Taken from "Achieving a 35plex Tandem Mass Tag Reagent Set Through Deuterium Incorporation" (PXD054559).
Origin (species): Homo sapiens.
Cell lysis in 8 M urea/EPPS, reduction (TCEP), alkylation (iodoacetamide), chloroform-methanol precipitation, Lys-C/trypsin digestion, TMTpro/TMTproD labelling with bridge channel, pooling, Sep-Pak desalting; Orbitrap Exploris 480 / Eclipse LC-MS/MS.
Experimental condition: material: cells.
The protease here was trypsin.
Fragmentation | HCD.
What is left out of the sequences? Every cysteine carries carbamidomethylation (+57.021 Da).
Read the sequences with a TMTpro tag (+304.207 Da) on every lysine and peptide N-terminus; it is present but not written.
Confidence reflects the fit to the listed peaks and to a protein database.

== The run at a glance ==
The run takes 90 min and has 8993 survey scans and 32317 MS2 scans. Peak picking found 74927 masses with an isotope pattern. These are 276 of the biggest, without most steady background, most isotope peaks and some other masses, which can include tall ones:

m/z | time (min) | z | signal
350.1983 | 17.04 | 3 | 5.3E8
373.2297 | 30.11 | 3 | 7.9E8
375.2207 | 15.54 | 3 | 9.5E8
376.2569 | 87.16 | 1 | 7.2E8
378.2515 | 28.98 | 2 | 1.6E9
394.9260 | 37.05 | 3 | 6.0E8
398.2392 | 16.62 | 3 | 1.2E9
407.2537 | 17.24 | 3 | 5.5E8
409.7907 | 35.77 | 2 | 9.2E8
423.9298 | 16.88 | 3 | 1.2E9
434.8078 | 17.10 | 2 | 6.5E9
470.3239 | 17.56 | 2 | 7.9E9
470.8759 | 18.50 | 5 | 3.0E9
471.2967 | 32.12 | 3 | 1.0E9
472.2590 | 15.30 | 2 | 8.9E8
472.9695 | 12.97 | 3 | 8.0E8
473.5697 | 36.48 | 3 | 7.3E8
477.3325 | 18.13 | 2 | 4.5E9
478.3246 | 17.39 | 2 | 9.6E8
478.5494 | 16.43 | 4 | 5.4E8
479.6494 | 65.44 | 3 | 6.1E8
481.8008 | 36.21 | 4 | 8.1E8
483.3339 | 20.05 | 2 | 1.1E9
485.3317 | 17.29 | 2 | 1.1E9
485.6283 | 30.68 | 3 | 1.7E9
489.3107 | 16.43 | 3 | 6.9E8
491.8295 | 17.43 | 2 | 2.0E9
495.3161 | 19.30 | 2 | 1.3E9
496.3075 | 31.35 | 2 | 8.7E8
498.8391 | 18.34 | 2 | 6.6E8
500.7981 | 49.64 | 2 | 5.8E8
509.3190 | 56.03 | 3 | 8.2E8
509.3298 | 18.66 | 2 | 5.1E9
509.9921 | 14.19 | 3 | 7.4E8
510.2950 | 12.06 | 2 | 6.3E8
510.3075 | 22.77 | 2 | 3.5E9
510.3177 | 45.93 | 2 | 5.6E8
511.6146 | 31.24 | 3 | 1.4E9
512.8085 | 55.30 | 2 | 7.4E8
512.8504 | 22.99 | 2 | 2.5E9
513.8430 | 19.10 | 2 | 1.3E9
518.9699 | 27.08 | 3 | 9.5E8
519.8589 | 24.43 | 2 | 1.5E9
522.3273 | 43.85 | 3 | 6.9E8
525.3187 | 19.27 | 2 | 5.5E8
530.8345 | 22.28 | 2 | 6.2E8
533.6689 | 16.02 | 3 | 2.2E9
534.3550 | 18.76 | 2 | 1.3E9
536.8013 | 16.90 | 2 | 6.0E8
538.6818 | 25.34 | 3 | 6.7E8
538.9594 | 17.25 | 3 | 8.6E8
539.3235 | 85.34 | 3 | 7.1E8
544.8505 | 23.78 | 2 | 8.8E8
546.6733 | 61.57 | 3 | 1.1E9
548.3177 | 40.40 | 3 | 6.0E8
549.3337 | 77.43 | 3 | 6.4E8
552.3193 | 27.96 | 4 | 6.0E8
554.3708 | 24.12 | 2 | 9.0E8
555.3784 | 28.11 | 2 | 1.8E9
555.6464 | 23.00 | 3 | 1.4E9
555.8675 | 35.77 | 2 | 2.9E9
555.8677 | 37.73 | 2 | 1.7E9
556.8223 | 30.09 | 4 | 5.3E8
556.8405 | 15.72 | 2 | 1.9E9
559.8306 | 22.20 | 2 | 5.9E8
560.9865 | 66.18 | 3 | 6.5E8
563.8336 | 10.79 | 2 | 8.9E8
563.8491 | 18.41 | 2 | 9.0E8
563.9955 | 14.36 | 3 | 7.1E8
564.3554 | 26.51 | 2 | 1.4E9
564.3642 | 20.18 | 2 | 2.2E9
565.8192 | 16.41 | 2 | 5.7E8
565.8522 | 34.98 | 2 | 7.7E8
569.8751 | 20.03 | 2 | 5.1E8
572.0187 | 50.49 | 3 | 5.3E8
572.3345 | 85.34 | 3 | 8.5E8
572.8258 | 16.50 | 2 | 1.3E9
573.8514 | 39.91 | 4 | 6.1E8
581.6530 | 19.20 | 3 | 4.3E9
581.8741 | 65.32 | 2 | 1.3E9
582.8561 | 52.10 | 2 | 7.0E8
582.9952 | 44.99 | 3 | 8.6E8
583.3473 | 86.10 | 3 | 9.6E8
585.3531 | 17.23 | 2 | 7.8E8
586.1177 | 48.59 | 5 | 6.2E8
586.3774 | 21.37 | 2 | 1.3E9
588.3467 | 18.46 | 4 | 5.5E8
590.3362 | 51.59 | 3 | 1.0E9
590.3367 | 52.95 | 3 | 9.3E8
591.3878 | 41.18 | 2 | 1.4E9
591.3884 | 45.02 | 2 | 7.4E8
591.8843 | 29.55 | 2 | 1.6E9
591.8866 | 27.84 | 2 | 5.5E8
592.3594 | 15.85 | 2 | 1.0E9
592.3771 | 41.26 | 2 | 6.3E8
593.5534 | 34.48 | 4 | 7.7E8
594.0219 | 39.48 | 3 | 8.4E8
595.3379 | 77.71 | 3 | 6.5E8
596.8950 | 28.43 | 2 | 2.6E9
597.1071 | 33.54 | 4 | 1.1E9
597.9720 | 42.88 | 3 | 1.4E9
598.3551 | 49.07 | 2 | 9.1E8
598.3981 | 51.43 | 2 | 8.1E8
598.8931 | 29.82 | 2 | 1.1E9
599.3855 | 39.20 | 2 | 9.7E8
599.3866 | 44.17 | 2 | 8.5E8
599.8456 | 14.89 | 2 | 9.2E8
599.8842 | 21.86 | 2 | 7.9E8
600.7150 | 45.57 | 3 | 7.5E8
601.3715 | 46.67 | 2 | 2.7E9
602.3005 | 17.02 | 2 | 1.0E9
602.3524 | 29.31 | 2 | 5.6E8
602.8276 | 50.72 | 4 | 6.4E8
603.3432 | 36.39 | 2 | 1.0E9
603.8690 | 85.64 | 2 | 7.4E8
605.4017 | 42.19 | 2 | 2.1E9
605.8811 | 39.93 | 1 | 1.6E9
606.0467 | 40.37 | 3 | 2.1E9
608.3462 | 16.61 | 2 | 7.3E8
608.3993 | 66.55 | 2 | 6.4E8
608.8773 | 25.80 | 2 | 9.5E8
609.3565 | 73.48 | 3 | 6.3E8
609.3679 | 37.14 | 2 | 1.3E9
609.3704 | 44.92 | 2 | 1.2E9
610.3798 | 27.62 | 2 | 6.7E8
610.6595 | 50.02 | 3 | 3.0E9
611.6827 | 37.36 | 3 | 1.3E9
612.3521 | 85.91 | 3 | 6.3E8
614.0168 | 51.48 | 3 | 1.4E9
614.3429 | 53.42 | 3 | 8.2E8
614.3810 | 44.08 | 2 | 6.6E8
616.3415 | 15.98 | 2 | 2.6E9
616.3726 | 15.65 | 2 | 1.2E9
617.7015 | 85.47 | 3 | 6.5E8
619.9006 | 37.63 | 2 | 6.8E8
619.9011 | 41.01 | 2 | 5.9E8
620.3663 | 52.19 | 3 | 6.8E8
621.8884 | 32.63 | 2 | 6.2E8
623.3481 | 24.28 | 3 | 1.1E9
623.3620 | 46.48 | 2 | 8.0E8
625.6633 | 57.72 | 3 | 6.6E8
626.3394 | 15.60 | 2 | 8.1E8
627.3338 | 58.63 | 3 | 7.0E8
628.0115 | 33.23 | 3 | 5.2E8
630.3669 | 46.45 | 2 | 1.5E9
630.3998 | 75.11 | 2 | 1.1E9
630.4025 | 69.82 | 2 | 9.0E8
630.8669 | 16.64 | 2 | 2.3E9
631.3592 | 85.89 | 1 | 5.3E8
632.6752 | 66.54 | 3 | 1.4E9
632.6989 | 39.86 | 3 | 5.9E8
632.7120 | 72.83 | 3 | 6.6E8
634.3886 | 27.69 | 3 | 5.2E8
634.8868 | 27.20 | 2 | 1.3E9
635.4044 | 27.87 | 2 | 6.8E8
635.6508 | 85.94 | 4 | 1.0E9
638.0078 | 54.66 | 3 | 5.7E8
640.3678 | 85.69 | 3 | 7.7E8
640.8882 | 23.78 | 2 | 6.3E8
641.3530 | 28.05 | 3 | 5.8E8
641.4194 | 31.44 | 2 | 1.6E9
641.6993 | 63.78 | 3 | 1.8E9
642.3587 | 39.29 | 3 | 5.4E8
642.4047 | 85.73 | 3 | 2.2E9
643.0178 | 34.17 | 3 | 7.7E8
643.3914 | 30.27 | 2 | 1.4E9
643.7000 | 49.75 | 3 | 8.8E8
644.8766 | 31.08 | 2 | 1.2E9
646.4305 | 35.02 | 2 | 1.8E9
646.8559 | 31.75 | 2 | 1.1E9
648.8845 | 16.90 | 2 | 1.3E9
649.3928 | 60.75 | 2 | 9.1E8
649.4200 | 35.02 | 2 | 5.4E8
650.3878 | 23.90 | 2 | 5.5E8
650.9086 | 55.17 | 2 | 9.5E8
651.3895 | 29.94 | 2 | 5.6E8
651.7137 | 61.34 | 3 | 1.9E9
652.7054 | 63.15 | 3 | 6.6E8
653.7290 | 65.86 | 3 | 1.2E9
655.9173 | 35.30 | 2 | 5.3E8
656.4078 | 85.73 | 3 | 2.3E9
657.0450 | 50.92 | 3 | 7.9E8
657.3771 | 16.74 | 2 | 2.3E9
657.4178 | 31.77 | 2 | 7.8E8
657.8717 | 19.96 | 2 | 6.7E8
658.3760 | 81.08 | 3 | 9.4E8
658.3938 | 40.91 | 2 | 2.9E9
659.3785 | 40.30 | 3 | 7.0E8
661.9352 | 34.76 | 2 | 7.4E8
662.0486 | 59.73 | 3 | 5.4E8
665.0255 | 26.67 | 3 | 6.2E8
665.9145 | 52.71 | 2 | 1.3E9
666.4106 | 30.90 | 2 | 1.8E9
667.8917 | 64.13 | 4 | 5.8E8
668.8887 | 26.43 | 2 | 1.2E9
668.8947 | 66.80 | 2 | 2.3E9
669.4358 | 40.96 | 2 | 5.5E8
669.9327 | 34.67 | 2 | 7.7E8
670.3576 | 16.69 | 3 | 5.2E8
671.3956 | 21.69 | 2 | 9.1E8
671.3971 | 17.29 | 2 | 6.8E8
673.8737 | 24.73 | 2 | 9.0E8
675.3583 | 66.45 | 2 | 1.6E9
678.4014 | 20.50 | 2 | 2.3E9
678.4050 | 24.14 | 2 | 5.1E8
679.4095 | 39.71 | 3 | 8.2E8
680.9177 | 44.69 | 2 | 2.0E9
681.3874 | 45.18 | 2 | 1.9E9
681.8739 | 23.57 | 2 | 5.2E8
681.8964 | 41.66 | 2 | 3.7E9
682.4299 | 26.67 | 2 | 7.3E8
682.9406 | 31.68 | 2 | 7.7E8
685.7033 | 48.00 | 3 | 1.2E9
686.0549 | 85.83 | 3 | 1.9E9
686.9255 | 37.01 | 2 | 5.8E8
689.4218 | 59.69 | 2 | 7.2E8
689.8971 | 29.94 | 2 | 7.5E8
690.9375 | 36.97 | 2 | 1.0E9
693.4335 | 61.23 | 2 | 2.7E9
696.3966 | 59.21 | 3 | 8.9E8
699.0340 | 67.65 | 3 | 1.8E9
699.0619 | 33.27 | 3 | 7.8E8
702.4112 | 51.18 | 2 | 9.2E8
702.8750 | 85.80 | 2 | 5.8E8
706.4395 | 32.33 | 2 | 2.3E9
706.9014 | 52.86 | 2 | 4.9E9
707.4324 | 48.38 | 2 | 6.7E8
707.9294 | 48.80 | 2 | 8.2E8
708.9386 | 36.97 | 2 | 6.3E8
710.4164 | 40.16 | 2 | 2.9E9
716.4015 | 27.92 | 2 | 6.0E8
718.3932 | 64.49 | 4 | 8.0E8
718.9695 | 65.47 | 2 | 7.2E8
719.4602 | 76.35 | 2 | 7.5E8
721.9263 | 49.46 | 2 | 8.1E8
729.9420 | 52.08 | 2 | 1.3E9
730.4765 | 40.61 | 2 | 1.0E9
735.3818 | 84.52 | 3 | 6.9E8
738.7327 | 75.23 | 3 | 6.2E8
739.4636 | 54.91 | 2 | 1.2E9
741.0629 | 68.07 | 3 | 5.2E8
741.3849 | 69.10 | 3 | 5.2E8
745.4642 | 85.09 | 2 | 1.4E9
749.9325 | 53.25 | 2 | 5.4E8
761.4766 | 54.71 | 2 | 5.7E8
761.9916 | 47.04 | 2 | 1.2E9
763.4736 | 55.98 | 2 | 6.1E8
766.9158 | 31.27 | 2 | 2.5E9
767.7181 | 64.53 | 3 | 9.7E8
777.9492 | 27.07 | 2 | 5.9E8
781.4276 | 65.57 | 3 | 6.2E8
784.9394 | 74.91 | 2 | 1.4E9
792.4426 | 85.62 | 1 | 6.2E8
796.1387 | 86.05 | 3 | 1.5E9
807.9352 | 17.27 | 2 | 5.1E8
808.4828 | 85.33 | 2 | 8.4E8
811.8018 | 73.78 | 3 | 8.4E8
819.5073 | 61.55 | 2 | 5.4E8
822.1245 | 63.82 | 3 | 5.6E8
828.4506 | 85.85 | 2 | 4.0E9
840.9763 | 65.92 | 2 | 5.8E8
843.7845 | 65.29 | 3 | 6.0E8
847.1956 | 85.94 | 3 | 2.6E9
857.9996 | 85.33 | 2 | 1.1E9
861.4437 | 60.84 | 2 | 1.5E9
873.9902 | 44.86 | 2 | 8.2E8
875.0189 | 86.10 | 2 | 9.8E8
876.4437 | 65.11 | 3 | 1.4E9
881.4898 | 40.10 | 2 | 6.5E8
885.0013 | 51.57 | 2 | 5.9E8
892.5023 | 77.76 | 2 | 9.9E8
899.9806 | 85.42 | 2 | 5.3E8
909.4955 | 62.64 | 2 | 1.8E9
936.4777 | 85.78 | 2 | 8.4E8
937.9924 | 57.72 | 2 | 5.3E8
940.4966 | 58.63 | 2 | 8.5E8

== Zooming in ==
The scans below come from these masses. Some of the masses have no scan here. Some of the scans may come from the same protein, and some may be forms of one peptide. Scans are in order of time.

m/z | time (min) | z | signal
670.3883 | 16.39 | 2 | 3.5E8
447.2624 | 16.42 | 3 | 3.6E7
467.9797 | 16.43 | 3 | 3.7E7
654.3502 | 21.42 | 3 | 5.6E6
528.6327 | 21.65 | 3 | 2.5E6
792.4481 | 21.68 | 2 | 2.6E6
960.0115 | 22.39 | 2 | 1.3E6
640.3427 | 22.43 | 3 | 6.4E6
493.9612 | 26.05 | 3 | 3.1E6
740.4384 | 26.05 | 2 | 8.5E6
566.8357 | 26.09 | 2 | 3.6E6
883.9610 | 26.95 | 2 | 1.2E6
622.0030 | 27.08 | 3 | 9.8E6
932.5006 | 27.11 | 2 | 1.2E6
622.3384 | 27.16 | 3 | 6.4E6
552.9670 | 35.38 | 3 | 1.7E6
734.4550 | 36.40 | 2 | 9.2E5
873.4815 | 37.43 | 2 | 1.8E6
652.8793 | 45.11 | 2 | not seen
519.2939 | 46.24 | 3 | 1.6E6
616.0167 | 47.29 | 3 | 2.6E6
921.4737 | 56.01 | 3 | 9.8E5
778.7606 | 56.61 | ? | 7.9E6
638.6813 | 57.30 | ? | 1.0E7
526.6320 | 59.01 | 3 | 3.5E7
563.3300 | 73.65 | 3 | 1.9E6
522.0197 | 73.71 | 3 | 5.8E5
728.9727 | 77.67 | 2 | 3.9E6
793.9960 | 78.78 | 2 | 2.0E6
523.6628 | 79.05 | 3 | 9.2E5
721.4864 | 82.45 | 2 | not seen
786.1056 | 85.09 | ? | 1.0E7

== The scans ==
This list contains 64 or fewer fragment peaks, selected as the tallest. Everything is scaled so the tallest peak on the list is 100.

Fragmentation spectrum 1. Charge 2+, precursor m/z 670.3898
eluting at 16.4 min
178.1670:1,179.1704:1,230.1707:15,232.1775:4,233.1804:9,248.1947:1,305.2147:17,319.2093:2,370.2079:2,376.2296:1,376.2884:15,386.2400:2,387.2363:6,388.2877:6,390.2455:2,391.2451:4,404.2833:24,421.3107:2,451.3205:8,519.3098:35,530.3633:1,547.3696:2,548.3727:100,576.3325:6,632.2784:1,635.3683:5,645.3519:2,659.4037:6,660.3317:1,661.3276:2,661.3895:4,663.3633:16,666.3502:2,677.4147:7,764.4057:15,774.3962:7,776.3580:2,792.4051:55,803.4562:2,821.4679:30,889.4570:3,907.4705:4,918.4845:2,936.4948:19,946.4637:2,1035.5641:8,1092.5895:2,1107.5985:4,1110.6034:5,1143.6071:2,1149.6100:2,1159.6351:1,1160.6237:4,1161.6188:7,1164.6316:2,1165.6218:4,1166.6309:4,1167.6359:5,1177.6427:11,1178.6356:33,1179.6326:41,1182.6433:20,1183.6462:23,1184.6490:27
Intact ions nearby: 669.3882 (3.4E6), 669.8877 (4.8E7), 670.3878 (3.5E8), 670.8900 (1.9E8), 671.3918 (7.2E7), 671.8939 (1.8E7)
Assigned peaks:
- y1, 451.32
- y2, 548.37
- y3, 677.41
- y5, 821.47
- y6, 936.49
- b1, 404.28
- b2, 519.31
- b3, 576.33
- b4, 663.36
- b5, 792.41
- b6, 889.46
- y2-H2O, 530.36
- y3-H2O, 659.40
- y5-H2O, 803.46
- y6-H2O, 918.48
- b4-H2O, 645.35
- b5-H2O, 774.40
- a1, 376.29
- a4, 635.37
- a5, 764.41
- parent-H2O++, 661.39
- tag ion, 305.21
Shortlist:
#1 VDGSEPK [high]
Protein: Lysine--tRNA ligase (KARS1, Q15046)

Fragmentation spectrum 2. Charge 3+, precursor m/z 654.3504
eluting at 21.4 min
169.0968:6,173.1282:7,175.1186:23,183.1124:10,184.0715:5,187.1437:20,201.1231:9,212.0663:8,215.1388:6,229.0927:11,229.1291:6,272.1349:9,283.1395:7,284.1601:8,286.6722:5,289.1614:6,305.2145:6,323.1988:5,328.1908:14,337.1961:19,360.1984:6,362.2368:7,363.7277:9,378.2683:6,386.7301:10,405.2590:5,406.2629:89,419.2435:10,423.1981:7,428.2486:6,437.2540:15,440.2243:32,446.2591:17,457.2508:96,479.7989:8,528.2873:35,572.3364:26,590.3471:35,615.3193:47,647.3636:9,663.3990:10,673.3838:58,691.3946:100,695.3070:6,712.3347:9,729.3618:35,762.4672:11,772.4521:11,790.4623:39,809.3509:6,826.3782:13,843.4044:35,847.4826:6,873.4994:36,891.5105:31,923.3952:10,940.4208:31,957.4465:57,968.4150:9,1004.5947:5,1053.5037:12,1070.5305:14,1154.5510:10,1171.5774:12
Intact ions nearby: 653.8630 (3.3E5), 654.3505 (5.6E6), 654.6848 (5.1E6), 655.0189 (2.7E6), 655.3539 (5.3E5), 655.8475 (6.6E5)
Assigned peaks:
- y1, 175.12
- y2, 289.16
- y3, 360.20
- y4, 457.25
- y4++, 229.13
- y5, 528.29
- y6, 615.32
- y7, 729.36
- y8, 843.40
- y9, 957.45
- y10, 1070.53
- y11, 1171.58
- b1, 406.26
- b3, 590.35
- b4, 691.39
- b5, 790.46
- b6, 891.51
- b7, 1004.59
- y2-NH3, 272.13
- y4-NH3, 440.22
- y7-NH3, 712.33
- y8-NH3, 826.38
- y9-NH3, 940.42
- y10-NH3, 1053.50
- y11-NH3, 1154.55
- b3-H2O, 572.34
- b4-H2O, 673.38
- b5-H2O, 772.45
- b6-H2O, 873.50
- a1, 378.27
- a4, 663.40
- a5, 762.47
- int(AP), 169.10
- int(TV-CO), 173.13
- int(TV-H2O), 183.11
- int(TL-CO), 187.14
- int(TV), 201.12
- int(TL), 215.14
- int(NN), 229.09
- int(PAN), 283.14
- int(VTLN), 428.25
- tag ion, 305.21
Shortlist:
#1 TPSTVTLNNNSAPANR [high]
Protein: Kinase D-interacting substrate of 220 kDa (KIDINS220, Q9ULH0)

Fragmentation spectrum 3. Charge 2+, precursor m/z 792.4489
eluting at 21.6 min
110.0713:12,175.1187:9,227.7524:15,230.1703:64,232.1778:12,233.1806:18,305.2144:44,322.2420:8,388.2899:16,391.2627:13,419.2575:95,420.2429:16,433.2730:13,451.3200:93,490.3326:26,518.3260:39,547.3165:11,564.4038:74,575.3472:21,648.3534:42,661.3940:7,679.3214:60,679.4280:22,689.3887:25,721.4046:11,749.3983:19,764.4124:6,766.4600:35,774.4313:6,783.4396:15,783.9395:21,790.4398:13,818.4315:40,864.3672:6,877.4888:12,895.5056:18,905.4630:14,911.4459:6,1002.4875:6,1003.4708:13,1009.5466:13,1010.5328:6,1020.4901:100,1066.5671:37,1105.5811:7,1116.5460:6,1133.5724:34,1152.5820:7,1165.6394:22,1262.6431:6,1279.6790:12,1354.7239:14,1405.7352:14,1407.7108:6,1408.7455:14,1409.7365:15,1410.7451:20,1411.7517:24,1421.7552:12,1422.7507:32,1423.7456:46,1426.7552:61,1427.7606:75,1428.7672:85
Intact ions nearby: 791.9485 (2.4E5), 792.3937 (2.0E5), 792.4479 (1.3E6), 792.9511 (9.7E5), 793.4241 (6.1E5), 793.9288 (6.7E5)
Assigned peaks:
- y1, 451.32
- y2, 564.40
- y3, 679.43
- y4, 766.46
- y5, 895.51
- y6, 1009.55
- y7, 1066.57
- y8, 1165.64
- b1, 419.26
- b2, 518.33
- b3, 575.35
- b4, 689.39
- b5, 818.43
- b6, 905.46
- b7, 1020.49
- b8, 1133.57
- y5-H2O, 877.49
- b7-H2O, 1002.49
- b7-NH3, 1003.47
- b8-NH3, 1116.55
- a1, 391.26
- a2, 490.33
- a4, 661.39
- a5, 790.44
- a8, 1105.58
- parent-H2O++, 783.44
- parent-NH3++, 783.94
- tag ion, 305.21
Shortlist:
#1 NVGNESDIK [high]
Protein: 2-5A-dependent ribonuclease (RNASEL, Q05823)

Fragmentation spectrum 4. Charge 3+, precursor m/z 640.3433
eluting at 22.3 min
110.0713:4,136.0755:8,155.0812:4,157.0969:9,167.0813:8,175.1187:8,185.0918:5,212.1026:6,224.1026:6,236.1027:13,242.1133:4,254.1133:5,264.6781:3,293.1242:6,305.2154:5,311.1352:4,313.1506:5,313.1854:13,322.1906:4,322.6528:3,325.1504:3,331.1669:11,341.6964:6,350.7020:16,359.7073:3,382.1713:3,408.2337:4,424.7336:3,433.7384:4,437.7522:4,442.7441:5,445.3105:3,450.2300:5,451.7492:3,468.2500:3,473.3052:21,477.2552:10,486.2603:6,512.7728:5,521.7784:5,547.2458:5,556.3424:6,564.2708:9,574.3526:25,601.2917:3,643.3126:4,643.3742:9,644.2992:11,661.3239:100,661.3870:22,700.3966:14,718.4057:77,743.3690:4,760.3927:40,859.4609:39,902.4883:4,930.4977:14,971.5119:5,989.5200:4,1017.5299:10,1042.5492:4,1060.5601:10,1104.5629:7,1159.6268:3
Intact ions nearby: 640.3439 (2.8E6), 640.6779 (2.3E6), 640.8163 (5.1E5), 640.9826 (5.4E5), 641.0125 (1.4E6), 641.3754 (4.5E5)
Assigned peaks:
- y1, 175.12
- y4, 450.23
- y5, 564.27
- y6, 661.32
- y6++, 331.17
- y7, 760.39
- y8, 859.46
- y9, 930.50
- y10, 1017.53
- y11, 1104.56
- b2, 473.31
- b3, 574.35
- b4, 661.39
- b5, 718.41
- b7, 902.49
- b8, 989.52
- b9, 1060.56
- b10, 1159.63
- y5-NH3, 547.25
- y6-H2O, 643.31
- y6-NH3, 644.30
- y6-NH3++, 322.65
- y7-NH3, 743.37
- b3-H2O, 556.34
- b4-H2O, 643.37
- b5-H2O, 700.40
- b8-H2O, 971.51
- b9-H2O, 1042.55
- a2, 445.31
- int(GP), 155.08
- int(PS-CO), 157.10
- int(PS-H2O), 167.08
- int(PS), 185.09
- int(PN), 212.10
- int(SGP-H2O), 224.10
- int(SGP), 242.11
- int(PNT), 313.15
- tag ion, 305.22
Shortlist:
#1 PATSGPSSAVVPNTSSR [high]
Protein: Inositol hexakisphosphate and diphosphoinositol-pentakisphosphate kinase 2 (PPIP5K2, O43314)

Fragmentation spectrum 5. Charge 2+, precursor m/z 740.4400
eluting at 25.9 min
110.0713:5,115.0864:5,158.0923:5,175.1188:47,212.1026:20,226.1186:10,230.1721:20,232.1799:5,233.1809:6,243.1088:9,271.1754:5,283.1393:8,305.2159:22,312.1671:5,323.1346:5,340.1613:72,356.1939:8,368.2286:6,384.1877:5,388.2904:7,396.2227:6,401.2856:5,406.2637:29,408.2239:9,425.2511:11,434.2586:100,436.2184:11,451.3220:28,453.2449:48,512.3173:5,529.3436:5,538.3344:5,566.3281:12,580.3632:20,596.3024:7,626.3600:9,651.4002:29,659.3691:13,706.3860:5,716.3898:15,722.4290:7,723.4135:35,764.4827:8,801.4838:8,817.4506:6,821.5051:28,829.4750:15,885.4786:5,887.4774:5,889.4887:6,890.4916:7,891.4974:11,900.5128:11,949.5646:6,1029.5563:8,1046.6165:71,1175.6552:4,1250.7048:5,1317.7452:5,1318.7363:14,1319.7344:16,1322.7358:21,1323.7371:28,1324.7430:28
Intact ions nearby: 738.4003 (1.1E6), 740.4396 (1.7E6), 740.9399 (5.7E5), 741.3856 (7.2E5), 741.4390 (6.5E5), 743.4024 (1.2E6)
Assigned peaks:
- y1, 451.32
- y2, 580.36
- y3, 651.40
- y4, 764.48
- y5, 821.51
- y6, 949.56
- y7, 1046.62
- b1, 434.26
- b3, 659.37
- b4, 716.39
- b5, 829.48
- b6, 900.51
- b7, 1029.56
- a1, 406.26
- a5, 801.48
- int(PQG), 283.14
- int(PQGL), 396.22
- int(PQGLAE), 596.30
- tag ion, 305.22
Shortlist:
#1 EPQGLAEK [high]
Protein: WD repeat-containing protein 41 (WDR41, Q9HAD4)

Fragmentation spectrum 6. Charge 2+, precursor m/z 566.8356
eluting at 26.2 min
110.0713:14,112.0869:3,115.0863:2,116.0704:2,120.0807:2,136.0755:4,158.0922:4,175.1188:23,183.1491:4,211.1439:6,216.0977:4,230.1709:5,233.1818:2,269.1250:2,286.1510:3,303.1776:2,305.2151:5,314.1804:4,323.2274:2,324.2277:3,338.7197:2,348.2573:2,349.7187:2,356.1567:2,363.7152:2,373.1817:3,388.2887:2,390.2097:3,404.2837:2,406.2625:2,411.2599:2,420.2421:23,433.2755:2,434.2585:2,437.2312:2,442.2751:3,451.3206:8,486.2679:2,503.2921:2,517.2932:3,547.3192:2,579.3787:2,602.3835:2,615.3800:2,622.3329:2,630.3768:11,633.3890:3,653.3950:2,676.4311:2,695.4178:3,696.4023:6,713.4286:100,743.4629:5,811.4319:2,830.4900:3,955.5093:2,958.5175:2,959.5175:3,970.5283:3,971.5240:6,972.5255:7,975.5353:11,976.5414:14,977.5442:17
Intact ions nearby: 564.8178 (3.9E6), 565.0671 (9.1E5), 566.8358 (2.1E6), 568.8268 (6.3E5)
Assigned peaks:
- y1, 175.12
- y2, 303.18
- y3, 390.21
- y4, 503.29
- y6, 713.43
- b1, 420.24
- b2, 517.29
- b3, 630.38
- b4, 743.46
- b5, 830.49
- y1-NH3, 158.09
- y2-NH3, 286.15
- y3-NH3, 373.18
- y4-NH3, 486.27
- y6-H2O, 695.42
- y6-NH3, 696.40
- a3, 602.38
- int(PL-CO), 183.15
- int(PL), 211.14
- int(SQ), 216.10
- int(PLL), 324.23
- int(PLLS), 411.26
- immonium R-NH3, 112.09
- tag ion, 305.22
Shortlist:
#1 DPLLSQR [high]
Protein: Nucleolar protein 12 (NOL12, Q9UGY1)

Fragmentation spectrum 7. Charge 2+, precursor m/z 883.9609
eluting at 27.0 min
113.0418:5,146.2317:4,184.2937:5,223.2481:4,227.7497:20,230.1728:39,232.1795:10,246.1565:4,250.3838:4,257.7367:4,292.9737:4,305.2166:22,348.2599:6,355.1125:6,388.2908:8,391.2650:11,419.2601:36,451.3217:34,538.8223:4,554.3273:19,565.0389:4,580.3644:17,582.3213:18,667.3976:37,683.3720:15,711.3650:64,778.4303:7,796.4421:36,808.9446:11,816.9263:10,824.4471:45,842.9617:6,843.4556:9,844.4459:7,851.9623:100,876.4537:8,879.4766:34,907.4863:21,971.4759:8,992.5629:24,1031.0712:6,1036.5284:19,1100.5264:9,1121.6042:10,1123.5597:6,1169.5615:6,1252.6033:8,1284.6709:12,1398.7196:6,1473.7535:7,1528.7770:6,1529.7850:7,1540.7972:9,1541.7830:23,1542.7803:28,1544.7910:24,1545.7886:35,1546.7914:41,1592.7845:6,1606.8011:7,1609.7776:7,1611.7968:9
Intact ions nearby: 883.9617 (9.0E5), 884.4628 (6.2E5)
Assigned peaks:
- y1, 451.32
- y2, 580.36
- y3, 667.40
- y4, 796.44
- b1, 419.26
- b2, 582.32
- b3, 711.37
- b4, 824.45
- b5, 971.48
- b6, 1100.53
- y4-H2O, 778.43
- y5-CH4SO, 879.48
- y6-CH4SO, 992.56
- y7-CH4SO, 1121.60
- y8-CH4SO, 1284.67
- b5-CH4SO, 907.49
- b6-CH4SO, 1036.53
- b7-CH4SO, 1123.56
- b7-H2O, 1169.56
- b8-CH4SO, 1252.60
- a1, 391.27
- a2, 554.33
- a3, 683.37
- parent-CH4SO++, 851.96
- tag ion, 305.22
Shortlist:
#1 NYELM(ox)ESEK [high]
Protein: Erlin-2 (ERLIN2, O94905)

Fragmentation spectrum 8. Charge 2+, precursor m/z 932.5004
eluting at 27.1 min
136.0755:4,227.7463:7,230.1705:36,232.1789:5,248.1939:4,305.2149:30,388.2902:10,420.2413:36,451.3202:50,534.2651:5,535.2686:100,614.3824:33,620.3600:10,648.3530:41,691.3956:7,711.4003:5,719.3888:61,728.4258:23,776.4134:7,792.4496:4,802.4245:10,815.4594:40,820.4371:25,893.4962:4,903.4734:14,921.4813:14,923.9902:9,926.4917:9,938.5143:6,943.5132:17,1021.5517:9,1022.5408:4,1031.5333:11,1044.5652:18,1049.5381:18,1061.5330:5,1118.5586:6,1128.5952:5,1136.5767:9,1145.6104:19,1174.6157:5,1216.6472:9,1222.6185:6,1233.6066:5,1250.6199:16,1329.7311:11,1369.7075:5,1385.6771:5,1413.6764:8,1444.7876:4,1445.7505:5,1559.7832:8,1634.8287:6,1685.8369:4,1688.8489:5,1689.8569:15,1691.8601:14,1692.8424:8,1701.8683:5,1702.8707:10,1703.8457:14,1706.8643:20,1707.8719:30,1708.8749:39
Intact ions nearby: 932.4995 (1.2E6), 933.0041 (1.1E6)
Assigned peaks:
- y1, 451.32
- y2, 614.38
- y3, 728.43
- y4, 815.46
- y5, 943.51
- y6, 1044.57
- y7, 1145.61
- y8, 1216.65
- y9, 1329.73
- b1, 420.24
- b2, 535.27
- b3, 648.35
- b4, 719.39
- b5, 820.44
- b6, 921.48
- b7, 1049.54
- b8, 1136.58
- b9, 1250.62
- b10, 1413.68
- y3-NH3, 711.40
- y5-NH3, 926.49
- y7-NH3, 1128.60
- b5-H2O, 802.42
- b6-H2O, 903.47
- b7-H2O, 1031.53
- b8-H2O, 1118.56
- a3, 620.36
- a4, 691.40
- a7, 1021.55
- a9, 1222.62
- a10, 1385.68
- parent-NH3++, 923.99
- immonium Y, 136.08
- tag ion, 305.21
Shortlist:
#1 DDLATTQSNYK [high]
Protein: Centromere-associated protein E (CENPE, Q02224)

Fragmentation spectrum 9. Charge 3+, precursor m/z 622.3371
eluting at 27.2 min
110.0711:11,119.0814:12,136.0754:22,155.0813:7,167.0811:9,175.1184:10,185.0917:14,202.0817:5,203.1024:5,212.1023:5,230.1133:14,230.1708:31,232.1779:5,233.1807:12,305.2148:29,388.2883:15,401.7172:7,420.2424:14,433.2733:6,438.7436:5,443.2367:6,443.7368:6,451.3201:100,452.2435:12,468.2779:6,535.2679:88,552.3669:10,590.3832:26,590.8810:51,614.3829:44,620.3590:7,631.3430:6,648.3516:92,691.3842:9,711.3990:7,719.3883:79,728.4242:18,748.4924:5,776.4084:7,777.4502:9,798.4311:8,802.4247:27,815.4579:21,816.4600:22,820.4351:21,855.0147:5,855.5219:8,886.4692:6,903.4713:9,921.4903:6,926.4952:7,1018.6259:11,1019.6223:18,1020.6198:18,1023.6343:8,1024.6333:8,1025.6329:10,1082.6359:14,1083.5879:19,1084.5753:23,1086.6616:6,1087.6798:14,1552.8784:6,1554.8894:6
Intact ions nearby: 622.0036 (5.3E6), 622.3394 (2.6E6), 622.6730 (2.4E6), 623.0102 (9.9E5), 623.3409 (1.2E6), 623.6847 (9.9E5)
Assigned peaks:
- y1, 451.32
- y2, 614.38
- y3, 728.42
- y4, 815.46
- b1, 420.24
- b2, 535.27
- b3, 648.35
- b4, 719.39
- b5, 820.44
- b6, 921.49
- y3-NH3, 711.40
- y4-NH3, 798.43
- y5-NH3, 926.50
- b5-H2O, 802.42
- b6-H2O, 903.47
- a3, 620.36
- int(TT-H2O), 185.09
- int(SN), 202.08
- int(TT), 203.10
- int(TQ-H2O), 212.10
- int(TQ), 230.11
- immonium Y, 136.08
- tag ion, 305.21
- y4 M+1, 816.46
Shortlist:
#1 DDLATTQSNYK via the M+1 peak [high]
Protein: Centromere-associated protein E (CENPE, Q02224)

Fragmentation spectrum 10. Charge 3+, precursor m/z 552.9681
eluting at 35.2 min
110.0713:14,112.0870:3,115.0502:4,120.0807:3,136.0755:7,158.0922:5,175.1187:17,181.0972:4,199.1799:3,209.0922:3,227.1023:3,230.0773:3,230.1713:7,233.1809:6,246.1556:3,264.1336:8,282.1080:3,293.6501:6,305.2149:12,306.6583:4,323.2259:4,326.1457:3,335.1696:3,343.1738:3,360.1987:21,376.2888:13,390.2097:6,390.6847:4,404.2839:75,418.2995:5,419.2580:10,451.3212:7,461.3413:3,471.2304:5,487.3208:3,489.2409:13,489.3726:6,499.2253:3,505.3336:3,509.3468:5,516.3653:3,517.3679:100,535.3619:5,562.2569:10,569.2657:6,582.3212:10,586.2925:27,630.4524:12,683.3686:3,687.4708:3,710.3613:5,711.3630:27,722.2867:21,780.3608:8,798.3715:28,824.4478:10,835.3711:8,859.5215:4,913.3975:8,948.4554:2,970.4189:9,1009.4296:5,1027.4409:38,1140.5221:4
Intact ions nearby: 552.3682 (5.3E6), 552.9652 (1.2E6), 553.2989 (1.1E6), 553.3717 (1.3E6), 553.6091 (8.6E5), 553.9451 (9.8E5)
Assigned peaks:
- y1, 175.12
- y3, 360.20
- y4, 489.24
- y5, 586.29
- y5++, 293.65
- y6++, 335.17
- y7, 798.37
- y8, 913.40
- y9, 970.42
- y10, 1027.44
- y11, 1140.52
- b1, 404.28
- b2, 517.37
- b3, 630.45
- b4, 687.47
- b6, 859.52
- y1-NH3, 158.09
- y3-NH3, 343.17
- y4-H2O, 471.23
- y5-NH3, 569.27
- y7-H2O, 780.36
- y7-H2O++, 390.68
- y10-H2O, 1009.43
- y11-NH3++, 562.26
- a1, 376.29
- a2, 489.37
- int(GG), 115.05
- int(T(-h2o)P), 181.10
- int(PE-H2O), 209.09
- int(PE), 227.10
- int(GGD), 230.08
- immonium R-NH3, 112.09
- tag ion, 305.21
Shortlist:
#1 VLIGGDET(-h2o)PEGQR [medium]
#2 VLIGGDE(-h2o)TPEGQR [very low]
The fragments leave the site open.
Protein: UDP-glucose 6-dehydrogenase (UGDH, O60701)

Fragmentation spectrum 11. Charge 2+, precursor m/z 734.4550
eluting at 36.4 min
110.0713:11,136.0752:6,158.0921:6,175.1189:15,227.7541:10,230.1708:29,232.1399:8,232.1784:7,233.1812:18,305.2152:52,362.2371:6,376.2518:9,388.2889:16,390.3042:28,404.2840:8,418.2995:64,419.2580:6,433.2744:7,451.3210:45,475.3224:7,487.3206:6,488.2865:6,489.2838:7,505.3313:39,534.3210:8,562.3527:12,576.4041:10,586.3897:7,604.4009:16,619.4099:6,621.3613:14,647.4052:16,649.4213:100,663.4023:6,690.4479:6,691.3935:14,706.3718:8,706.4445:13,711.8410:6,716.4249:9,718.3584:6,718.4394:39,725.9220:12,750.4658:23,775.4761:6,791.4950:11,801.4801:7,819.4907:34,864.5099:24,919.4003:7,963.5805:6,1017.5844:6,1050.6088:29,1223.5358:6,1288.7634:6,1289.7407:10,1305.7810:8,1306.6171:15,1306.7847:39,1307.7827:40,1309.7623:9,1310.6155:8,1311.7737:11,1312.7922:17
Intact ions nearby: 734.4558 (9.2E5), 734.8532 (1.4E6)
Assigned peaks:
- y1, 451.32
- y3, 649.42
- y4, 750.47
- y5, 864.51
- y6, 963.58
- y7, 1050.61
- b1, 418.30
- b2, 505.33
- b3, 604.40
- b4, 718.44
- b5, 819.49
- b7, 1017.58
- b2-H2O, 487.32
- b3-H2O, 586.39
- b5-H2O, 801.48
- a1, 390.30
- a3, 576.40
- a4, 690.45
- a5, 791.50
- tag ion, 305.22
Shortlist:
#1 ISVNTPTK [high]
Protein: UDP-glucose 6-dehydrogenase (UGDH, O60701)

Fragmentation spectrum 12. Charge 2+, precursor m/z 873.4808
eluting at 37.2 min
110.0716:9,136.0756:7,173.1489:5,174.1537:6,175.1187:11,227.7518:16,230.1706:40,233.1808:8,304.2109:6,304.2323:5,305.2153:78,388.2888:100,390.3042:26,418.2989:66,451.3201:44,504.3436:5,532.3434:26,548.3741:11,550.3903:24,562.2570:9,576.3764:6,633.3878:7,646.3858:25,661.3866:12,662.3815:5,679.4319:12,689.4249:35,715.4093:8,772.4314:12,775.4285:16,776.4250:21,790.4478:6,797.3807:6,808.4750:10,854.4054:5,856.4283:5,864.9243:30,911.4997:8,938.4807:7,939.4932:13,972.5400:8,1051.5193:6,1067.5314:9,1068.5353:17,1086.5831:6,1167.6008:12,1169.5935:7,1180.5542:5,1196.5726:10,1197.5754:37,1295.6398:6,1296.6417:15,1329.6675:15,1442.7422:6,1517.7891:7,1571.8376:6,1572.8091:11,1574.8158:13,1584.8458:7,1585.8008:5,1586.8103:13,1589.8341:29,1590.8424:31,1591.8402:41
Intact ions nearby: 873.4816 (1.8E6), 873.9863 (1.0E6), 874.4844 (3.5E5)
Assigned peaks:
- y1, 451.32
- y2, 550.39
- y3, 679.43
- y4, 808.48
- b1, 418.30
- b2, 532.34
- b3, 661.39
- b4, 775.43
- b5, 938.48
- b6, 1067.53
- b7, 1196.57
- b8, 1295.64
- a1, 390.30
- a2, 504.34
- a3, 633.39
- immonium Y, 136.08
- tag ion, 305.22
Shortlist:
#1 LNENYEEVK [high]
Protein: Centromere-associated protein E (CENPE, Q02224)

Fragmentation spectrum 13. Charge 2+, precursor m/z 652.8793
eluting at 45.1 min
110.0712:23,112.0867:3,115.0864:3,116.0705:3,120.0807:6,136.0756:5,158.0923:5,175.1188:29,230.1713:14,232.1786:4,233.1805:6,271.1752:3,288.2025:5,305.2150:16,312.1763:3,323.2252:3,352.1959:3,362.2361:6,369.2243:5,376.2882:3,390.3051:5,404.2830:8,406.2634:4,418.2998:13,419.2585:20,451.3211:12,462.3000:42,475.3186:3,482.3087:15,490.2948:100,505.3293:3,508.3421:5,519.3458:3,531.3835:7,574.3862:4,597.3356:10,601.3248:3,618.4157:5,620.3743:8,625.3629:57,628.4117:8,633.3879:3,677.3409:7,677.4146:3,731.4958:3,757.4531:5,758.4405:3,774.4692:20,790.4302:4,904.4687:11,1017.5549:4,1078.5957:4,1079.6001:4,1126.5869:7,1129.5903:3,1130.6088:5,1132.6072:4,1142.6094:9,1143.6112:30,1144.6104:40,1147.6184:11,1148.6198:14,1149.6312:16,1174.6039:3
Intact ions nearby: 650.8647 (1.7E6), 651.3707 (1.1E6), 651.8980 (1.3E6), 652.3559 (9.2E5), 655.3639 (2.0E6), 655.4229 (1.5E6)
Assigned peaks:
- y1, 175.12
- y2, 288.20
- y5, 628.41
- y6, 757.45
- b1, 419.26
- b3, 677.34
- b4, 790.43
- b5, 904.47
- b6, 1017.55
- y1-NH3, 158.09
- y2-NH3, 271.18
- immonium R-NH3, 112.09
- tag ion, 305.22
Shortlist:
#1 NEELNLLR [medium]
#2 NEELNLIR [very low]
The sequence fits with Ile and with Leu.
Protein: Bridge-like lipid transfer protein family member 1 (BLTP1, Q2LD37) (or a close relative)

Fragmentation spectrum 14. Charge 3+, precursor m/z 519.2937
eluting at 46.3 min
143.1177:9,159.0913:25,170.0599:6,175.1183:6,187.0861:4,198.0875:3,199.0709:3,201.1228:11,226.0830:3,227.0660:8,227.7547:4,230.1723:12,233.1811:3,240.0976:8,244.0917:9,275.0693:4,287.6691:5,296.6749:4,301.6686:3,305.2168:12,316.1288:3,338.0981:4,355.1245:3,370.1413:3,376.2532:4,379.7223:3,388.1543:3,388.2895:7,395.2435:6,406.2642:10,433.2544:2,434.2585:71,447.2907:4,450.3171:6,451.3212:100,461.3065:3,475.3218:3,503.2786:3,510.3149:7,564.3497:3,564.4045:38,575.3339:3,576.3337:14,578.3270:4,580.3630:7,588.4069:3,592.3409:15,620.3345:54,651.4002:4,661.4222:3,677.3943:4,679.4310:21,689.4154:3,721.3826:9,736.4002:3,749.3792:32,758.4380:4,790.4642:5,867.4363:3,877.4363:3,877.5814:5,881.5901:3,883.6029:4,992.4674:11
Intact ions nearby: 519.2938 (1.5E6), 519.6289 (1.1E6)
Assigned peaks:
- y1, 451.32
- y2, 564.40
- y3, 679.43
- b1, 434.26
- b2, 620.33
- b3, 749.38
- b4, 877.44
- b5, 992.47
- y3-H2O, 661.42
- y4-NH3, 790.46
- y4-H2O++, 395.24
- a1, 406.26
- a2, 592.34
- a3, 721.38
- int(QD), 244.09
- int(WE), 316.13
- immonium W, 159.09
- tag ion, 305.22
Shortlist:
#1 EWEQDLK [high]
Protein: Centromere-associated protein E (CENPE, Q02224)

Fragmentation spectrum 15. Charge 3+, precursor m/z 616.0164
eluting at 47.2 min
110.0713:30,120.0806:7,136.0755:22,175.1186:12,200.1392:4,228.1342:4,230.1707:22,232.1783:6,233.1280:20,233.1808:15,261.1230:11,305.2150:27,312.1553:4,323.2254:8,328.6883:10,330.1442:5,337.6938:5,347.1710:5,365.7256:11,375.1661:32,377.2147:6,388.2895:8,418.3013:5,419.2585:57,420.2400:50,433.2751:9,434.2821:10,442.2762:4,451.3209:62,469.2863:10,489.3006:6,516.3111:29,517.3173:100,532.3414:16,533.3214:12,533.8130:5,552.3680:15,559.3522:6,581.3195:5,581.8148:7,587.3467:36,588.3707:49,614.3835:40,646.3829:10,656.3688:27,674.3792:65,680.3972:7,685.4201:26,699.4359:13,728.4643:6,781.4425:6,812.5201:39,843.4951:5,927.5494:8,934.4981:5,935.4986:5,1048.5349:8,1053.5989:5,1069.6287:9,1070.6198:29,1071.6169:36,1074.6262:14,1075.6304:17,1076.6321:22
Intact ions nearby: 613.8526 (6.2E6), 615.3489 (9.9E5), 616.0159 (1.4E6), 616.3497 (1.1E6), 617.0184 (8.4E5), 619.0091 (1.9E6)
Assigned peaks:
- y1, 451.32
- y2, 614.38
- y3, 685.42
- b1, 419.26
- b2, 516.31
- b3, 587.35
- b4, 674.38
- b6, 934.50
- b7, 1048.53
- b4-H2O, 656.37
- a3, 559.35
- a4, 646.38
- int(PYN), 375.17
- immonium Y, 136.08
- tag ion, 305.22
- b6 M+1, 935.50
Shortlist:
#1 NPASPYNLAYK [high]
Protein: Renin receptor (ATP6AP2, O75787)

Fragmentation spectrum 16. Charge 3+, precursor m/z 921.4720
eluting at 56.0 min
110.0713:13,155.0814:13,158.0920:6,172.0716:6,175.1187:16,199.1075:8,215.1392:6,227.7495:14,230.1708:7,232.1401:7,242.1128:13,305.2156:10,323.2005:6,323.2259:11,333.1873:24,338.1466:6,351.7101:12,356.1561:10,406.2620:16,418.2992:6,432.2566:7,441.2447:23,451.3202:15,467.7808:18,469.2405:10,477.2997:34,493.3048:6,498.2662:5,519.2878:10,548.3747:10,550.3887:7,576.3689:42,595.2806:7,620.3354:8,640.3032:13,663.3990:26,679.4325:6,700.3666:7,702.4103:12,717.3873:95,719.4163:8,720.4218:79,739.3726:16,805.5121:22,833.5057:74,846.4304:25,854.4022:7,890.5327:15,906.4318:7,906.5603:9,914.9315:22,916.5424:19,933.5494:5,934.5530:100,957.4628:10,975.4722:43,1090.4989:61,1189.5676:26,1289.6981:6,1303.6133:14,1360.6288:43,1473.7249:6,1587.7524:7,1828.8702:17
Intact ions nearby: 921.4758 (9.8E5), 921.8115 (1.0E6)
Assigned peaks:
- y1, 175.12
- y2, 232.14
- y3, 333.19
- y4, 432.26
- y5, 519.29
- y6, 620.34
- y7, 717.39
- y8, 846.43
- y9, 975.47
- y10, 1090.50
- y11, 1189.57
- y12, 1303.61
- y13, 1360.63
- y14, 1473.72
- y16, 1587.75
- y19, 1828.87
- y19++, 914.93
- b1, 406.26
- b2, 477.30
- b3, 576.37
- b4, 663.40
- b5, 720.42
- b6, 833.51
- b7, 934.55
- b12, 1289.70
- y1-NH3, 158.09
- y7-NH3, 700.37
- y9-H2O, 957.46
- y19-NH3++, 906.43
- b5-H2O, 702.41
- b7-H2O, 916.54
- a3, 548.37
- a6, 805.51
- a7, 906.56
- int(PG), 155.08
- int(GN), 172.07
- int(TP), 199.11
- int(LT), 215.14
- int(PGS), 242.11
- int(PGSGG), 356.16
- int(PGSGGL), 469.24
- tag ion, 305.22
Shortlist:
#1 TAVSGLTPGSGGLGNVDEEPTSVTGR [high]
Protein: Bridge-like lipid transfer protein family member 1 (BLTP1, Q2LD37)

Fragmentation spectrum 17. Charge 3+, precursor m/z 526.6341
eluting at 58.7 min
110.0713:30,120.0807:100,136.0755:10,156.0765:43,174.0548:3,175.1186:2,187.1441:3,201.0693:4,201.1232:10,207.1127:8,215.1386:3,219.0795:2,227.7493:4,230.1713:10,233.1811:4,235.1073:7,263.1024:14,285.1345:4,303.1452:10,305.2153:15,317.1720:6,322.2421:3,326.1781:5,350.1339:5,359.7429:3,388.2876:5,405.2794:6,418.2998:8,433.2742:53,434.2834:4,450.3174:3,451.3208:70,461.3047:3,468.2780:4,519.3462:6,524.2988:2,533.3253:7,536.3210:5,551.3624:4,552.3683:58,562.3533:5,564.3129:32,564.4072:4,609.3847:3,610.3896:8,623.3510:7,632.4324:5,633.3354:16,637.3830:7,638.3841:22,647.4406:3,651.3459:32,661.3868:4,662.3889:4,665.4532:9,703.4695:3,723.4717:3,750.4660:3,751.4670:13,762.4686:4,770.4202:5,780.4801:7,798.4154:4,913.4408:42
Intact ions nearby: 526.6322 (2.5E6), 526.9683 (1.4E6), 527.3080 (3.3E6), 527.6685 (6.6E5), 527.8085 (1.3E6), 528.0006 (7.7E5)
Assigned peaks:
- y1, 451.32
- y2, 552.37
- y3, 665.45
- y4, 780.48
- b1, 433.27
- b2, 564.31
- b3, 651.35
- b4, 798.42
- b5, 913.44
- y3-H2O, 647.44
- y4-H2O, 762.47
- b3-H2O, 633.34
- a1, 405.28
- a2, 536.32
- a3, 623.35
- a4, 770.42
- int(LT-CO), 187.14
- int(MS-H2O), 201.07
- int(SF-CO), 207.11
- int(LT), 215.14
- int(MS), 219.08
- int(SF), 235.11
- int(FD), 263.10
- int(SFD), 350.13
- immonium F, 120.08
- tag ion, 305.22
Shortlist:
#1 QMSFDLTK [high]
Protein: Kinase D-interacting substrate of 220 kDa (KIDINS220, Q9ULH0)

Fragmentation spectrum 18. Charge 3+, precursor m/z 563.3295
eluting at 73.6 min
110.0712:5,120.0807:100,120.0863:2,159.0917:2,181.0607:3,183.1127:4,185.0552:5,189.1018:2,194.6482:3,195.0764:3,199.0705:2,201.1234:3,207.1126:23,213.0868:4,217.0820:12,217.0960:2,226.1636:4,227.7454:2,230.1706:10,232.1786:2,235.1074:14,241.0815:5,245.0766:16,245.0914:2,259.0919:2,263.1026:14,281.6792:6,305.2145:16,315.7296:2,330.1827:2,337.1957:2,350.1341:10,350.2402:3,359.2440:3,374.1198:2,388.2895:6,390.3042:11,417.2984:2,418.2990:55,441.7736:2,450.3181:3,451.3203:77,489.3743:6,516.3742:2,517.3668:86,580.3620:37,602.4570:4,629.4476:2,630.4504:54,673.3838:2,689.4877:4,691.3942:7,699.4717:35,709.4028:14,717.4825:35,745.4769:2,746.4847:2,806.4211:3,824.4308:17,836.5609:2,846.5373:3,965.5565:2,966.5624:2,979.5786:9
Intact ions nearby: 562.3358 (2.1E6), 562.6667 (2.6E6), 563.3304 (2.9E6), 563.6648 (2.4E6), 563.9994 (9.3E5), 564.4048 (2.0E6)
Assigned peaks:
- y1, 451.32
- y1++, 226.16
- y2, 580.36
- y3, 709.40
- y4, 824.43
- b1, 418.30
- b2, 517.37
- b3, 630.45
- b4, 717.48
- b6, 979.58
- y2-H2O++, 281.68
- y3-H2O, 691.39
- y4-H2O, 806.42
- b4-H2O, 699.47
- b5-H2O, 846.54
- a1, 390.30
- a2, 489.37
- a3, 602.46
- a4, 689.49
- int(LS-H2O), 183.11
- int(LS), 201.12
- int(SF-CO), 207.11
- int(DE-CO), 217.08
- int(SF-H2O), 217.10
- int(SF), 235.11
- int(EE-H2O), 241.08
- int(DE), 245.08
- int(EE), 259.09
- int(FD), 263.10
- int(SFD), 350.13
- int(DEE), 374.12
- immonium F, 120.08
- tag ion, 305.21
Shortlist:
#1 LVLSFDEEK [high]
Protein: Nucleolar protein 12 (NOL12, Q9UGY1)

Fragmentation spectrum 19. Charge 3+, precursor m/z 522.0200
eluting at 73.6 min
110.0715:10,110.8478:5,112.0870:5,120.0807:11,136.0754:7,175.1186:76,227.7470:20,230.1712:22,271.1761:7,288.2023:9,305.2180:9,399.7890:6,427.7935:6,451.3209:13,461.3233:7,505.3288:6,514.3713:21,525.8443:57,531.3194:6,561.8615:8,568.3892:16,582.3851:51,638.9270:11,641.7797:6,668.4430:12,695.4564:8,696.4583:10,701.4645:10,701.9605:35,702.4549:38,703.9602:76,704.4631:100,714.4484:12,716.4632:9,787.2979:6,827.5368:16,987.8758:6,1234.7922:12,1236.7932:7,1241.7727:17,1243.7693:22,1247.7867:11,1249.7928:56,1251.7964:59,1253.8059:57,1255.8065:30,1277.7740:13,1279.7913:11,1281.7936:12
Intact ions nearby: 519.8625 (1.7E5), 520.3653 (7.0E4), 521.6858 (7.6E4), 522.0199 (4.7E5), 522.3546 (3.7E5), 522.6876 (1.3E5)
Assigned peaks:
- y1, 175.12
- y2, 288.20
- y4, 514.37
- y6, 714.45
- y7, 827.54
- b3++, 461.32
- b4++, 525.84
- b5++, 582.39
- b6++, 638.93
- y2-NH3, 271.18
- immonium R-NH3, 112.09
Shortlist:
#1 KLAELLLR [high]
Protein: Kinase D-interacting substrate of 220 kDa (KIDINS220, Q9ULH0)

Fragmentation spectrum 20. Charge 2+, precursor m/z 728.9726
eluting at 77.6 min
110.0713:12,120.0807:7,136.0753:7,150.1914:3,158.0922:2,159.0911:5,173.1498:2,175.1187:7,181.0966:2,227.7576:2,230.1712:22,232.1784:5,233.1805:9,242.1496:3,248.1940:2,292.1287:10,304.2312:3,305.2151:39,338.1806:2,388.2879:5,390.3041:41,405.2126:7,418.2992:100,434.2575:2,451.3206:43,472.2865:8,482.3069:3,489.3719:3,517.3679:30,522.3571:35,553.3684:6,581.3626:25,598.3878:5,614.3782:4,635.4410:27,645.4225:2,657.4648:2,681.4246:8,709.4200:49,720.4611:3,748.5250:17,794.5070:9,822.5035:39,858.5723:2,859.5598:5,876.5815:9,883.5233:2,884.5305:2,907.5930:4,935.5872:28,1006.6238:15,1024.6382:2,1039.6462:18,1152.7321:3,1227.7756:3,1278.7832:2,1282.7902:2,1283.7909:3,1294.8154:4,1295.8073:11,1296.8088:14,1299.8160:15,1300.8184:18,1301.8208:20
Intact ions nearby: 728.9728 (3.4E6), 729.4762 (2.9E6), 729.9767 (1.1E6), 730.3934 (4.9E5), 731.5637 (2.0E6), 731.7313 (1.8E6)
Assigned peaks:
- y1, 451.32
- y2, 522.36
- y3, 635.44
- y4, 748.53
- y5, 876.58
- y6, 1039.65
- b1, 418.30
- b2, 581.36
- b3, 709.42
- b4, 822.50
- b5, 935.59
- b6, 1006.62
- y5-NH3, 859.56
- a1, 390.30
- a2, 553.37
- a3, 681.42
- a4, 794.51
- a5, 907.59
- parent-NH3++, 720.46
- int(QL), 242.15
- int(YQ), 292.13
- int(YQL), 405.21
- immonium Y, 136.08
- tag ion, 305.22
Shortlist:
#1 IYQLLAK [high]
Protein: Condensin complex subunit 1 (NCAPD2, Q15021)

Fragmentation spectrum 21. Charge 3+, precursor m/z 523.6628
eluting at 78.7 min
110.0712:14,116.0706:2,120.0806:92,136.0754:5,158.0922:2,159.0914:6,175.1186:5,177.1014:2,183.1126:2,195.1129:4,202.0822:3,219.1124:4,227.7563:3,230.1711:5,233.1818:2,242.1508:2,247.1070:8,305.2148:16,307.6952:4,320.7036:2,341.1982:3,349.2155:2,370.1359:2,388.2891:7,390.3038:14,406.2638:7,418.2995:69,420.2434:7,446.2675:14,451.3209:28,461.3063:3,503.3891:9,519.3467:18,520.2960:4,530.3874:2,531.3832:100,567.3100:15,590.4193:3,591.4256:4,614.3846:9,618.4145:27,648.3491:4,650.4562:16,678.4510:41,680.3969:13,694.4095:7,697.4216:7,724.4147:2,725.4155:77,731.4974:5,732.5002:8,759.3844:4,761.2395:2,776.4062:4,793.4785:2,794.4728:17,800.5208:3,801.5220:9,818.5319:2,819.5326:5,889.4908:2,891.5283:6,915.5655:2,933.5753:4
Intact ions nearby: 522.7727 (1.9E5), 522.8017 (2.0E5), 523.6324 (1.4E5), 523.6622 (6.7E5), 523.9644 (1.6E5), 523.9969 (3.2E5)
Assigned peaks:
- y1, 451.32
- y2, 614.38
- y2++, 307.70
- y3, 697.42
- y3++, 349.22
- y4, 794.47
- y5, 891.53
- y5++, 446.27
- b1, 418.30
- b2, 531.38
- b3, 678.45
- y3-NH3, 680.40
- a1, 390.30
- a2, 503.39
- a3, 650.46
- int(PP), 195.11
- int(T(-h2o)Y-CO), 219.11
- int(T(-h2o)Y), 247.11
- immonium F, 120.08
- immonium Y, 136.08
- tag ion, 305.21
Shortlist:
#1 LLFPPT(-h2o)YK [fairly high]
Protein: Inositol polyphosphate 5-phosphatase K (INPP5K, Q9BT40)

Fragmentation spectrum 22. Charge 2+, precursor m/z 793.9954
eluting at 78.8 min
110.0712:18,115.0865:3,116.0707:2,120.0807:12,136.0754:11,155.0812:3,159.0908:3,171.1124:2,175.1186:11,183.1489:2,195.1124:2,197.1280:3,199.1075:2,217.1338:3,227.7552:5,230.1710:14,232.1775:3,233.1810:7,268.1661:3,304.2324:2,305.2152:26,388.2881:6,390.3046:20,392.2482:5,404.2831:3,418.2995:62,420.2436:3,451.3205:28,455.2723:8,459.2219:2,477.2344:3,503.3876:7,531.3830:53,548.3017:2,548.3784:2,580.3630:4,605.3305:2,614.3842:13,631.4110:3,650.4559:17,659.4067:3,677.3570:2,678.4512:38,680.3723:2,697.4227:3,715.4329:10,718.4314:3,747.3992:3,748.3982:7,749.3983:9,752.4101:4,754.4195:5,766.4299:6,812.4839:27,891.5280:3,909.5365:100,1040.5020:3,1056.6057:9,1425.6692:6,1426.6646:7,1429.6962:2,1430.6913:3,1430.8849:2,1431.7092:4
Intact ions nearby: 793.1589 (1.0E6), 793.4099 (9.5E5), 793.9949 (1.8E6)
Compared with scan 21, the neutral mass is about 18.01 Da heavier. Recurring here: scan 21's b1, b2, b3, y1 and y2. Shifted by that mass, divided by the ion's charge: scan 21's y3 to 715.43, y4 to 812.48, y5 to 909.54, y5++ to 455.27.
Assigned peaks:
- y1, 451.32
- y2, 614.38
- y3, 715.43
- y4, 812.48
- y5, 909.54
- y5++, 455.27
- y6, 1056.61
- b1, 418.30
- b2, 531.38
- b3, 678.45
- y3-H2O, 697.42
- y5-H2O, 891.53
- a1, 390.30
- a2, 503.39
- a3, 650.46
- int(PT-CO), 171.11
- int(PP), 195.11
- int(PT), 199.11
- int(PPTY), 459.22
- immonium F, 120.08
- immonium Y, 136.08
- tag ion, 305.22
Shortlist:
#1 LLFPPTYK [high]
Protein: Inositol polyphosphate 5-phosphatase K (INPP5K, Q9BT40)

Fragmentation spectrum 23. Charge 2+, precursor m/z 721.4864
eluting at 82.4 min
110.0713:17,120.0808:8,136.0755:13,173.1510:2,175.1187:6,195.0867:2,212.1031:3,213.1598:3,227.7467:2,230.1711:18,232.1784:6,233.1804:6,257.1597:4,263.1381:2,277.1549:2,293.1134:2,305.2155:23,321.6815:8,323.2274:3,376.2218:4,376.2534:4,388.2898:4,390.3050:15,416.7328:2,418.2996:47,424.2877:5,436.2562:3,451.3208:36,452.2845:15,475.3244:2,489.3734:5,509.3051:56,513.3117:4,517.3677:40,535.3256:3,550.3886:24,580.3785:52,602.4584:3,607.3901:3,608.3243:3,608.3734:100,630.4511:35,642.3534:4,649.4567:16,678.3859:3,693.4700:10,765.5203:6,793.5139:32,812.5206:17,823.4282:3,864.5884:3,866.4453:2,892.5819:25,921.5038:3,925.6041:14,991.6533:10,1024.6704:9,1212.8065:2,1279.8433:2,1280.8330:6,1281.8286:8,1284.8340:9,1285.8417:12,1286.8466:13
Assigned peaks:
- y1, 451.32
- y2, 550.39
- y3, 649.46
- y4, 812.52
- y5, 925.60
- y6, 1024.67
- b1, 418.30
- b2, 517.37
- b3, 630.45
- b4, 793.51
- b5, 892.58
- b6, 991.65
- a1, 390.31
- a2, 489.37
- a3, 602.46
- a4, 765.52
- a5, 864.59
- int(VL), 213.16
- int(YV), 263.14
- int(LY), 277.15
- int(VLY), 376.22
- immonium Y, 136.08
- tag ion, 305.22
Shortlist:
#1 LVLYVVK [high]
Protein: 2-5A-dependent ribonuclease (RNASEL, Q05823)

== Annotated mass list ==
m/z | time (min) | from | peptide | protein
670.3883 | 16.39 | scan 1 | VDGSEPK | KARS1
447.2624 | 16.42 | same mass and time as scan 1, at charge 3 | VDGSEPK | KARS1
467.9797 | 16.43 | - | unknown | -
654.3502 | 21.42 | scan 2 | TPSTVTLNNNSAPANR | KIDINS220
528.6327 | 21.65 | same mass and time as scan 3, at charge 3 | NVGNESDIK | RNASEL
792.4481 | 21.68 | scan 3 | NVGNESDIK | RNASEL
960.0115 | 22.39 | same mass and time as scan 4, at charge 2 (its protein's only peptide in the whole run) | PATSGPSSAVVPNTSSR | PPIP5K2 (rests on one peptide)
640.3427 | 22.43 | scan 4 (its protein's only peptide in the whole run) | PATSGPSSAVVPNTSSR | PPIP5K2 (rests on one peptide)
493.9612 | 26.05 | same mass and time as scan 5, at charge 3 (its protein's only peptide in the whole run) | EPQGLAEK | WDR41 (rests on one peptide)
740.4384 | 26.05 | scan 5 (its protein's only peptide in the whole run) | EPQGLAEK | WDR41 (rests on one peptide)
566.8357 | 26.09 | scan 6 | DPLLSQR | NOL12
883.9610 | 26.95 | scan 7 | NYELM(ox)ESEK | ERLIN2
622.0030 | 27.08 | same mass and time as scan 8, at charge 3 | DDLATTQSNYK | CENPE
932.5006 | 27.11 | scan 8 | DDLATTQSNYK | CENPE
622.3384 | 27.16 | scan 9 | DDLATTQSNYK via the M+1 peak | CENPE
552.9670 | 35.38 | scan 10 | VLIGGDET(-h2o)PEGQR (site uncertain) | UGDH
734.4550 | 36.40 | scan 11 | ISVNTPTK | UGDH
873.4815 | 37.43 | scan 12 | LNENYEEVK | CENPE
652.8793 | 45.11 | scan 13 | NEELNLLR (I or L uncertain) | BLTP1 (or a close relative)
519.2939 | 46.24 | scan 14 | EWEQDLK | CENPE
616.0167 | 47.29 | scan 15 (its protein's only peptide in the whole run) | NPASPYNLAYK | ATP6AP2 (rests on one peptide)
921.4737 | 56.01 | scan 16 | TAVSGLTPGSGGLGNVDEEPTSVTGR | BLTP1
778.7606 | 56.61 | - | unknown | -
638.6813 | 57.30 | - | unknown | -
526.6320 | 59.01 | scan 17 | QMSFDLTK | KIDINS220
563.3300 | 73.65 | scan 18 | LVLSFDEEK | NOL12
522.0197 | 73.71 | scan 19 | KLAELLLR | KIDINS220
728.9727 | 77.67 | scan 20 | IYQLLAK | NCAPD2
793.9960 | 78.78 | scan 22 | LLFPPTYK | INPP5K
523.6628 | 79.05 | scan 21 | LLFPPT(-h2o)YK | INPP5K
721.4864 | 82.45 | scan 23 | LVLYVVK | RNASEL
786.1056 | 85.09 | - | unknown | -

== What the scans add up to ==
- Scans 2, 17 and 19: 3 peptides of Kinase D-interacting substrate of 220 kDa (KIDINS220, Q9ULH0). These scans cover residues 382-389, 916-923 and 1679-1694 of its 1771 residues.
- Scans 3 and 23: 2 peptides of 2-5A-dependent ribonuclease (RNASEL, Q05823). These scans cover residues 527-533 and 598-606 of its 741 residues.
- Scans 6 and 18: 2 peptides of Nucleolar protein 12 (NOL12, Q9UGY1). These scans cover residues 18-26 and 154-160 of its 213 residues.
- Scans 8, 9, 12 and 14: 3 peptides of Centromere-associated protein E (CENPE, Q02224). These scans cover residues 803-813, 1188-1196 and 2327-2333 of its 2701 residues.
- Scans 10 and 11: 2 peptides of UDP-glucose 6-dehydrogenase (UGDH, O60701). These scans cover residues 87-94 and 178-190 of its 494 residues.
- Scans 13 and 16: 2 peptides of Bridge-like lipid transfer protein family member 1 (BLTP1, Q2LD37). These scans cover residues 4172-4197 and 4767-4774 of its 5005 residues. 1 of the peptides could also come from a close relative.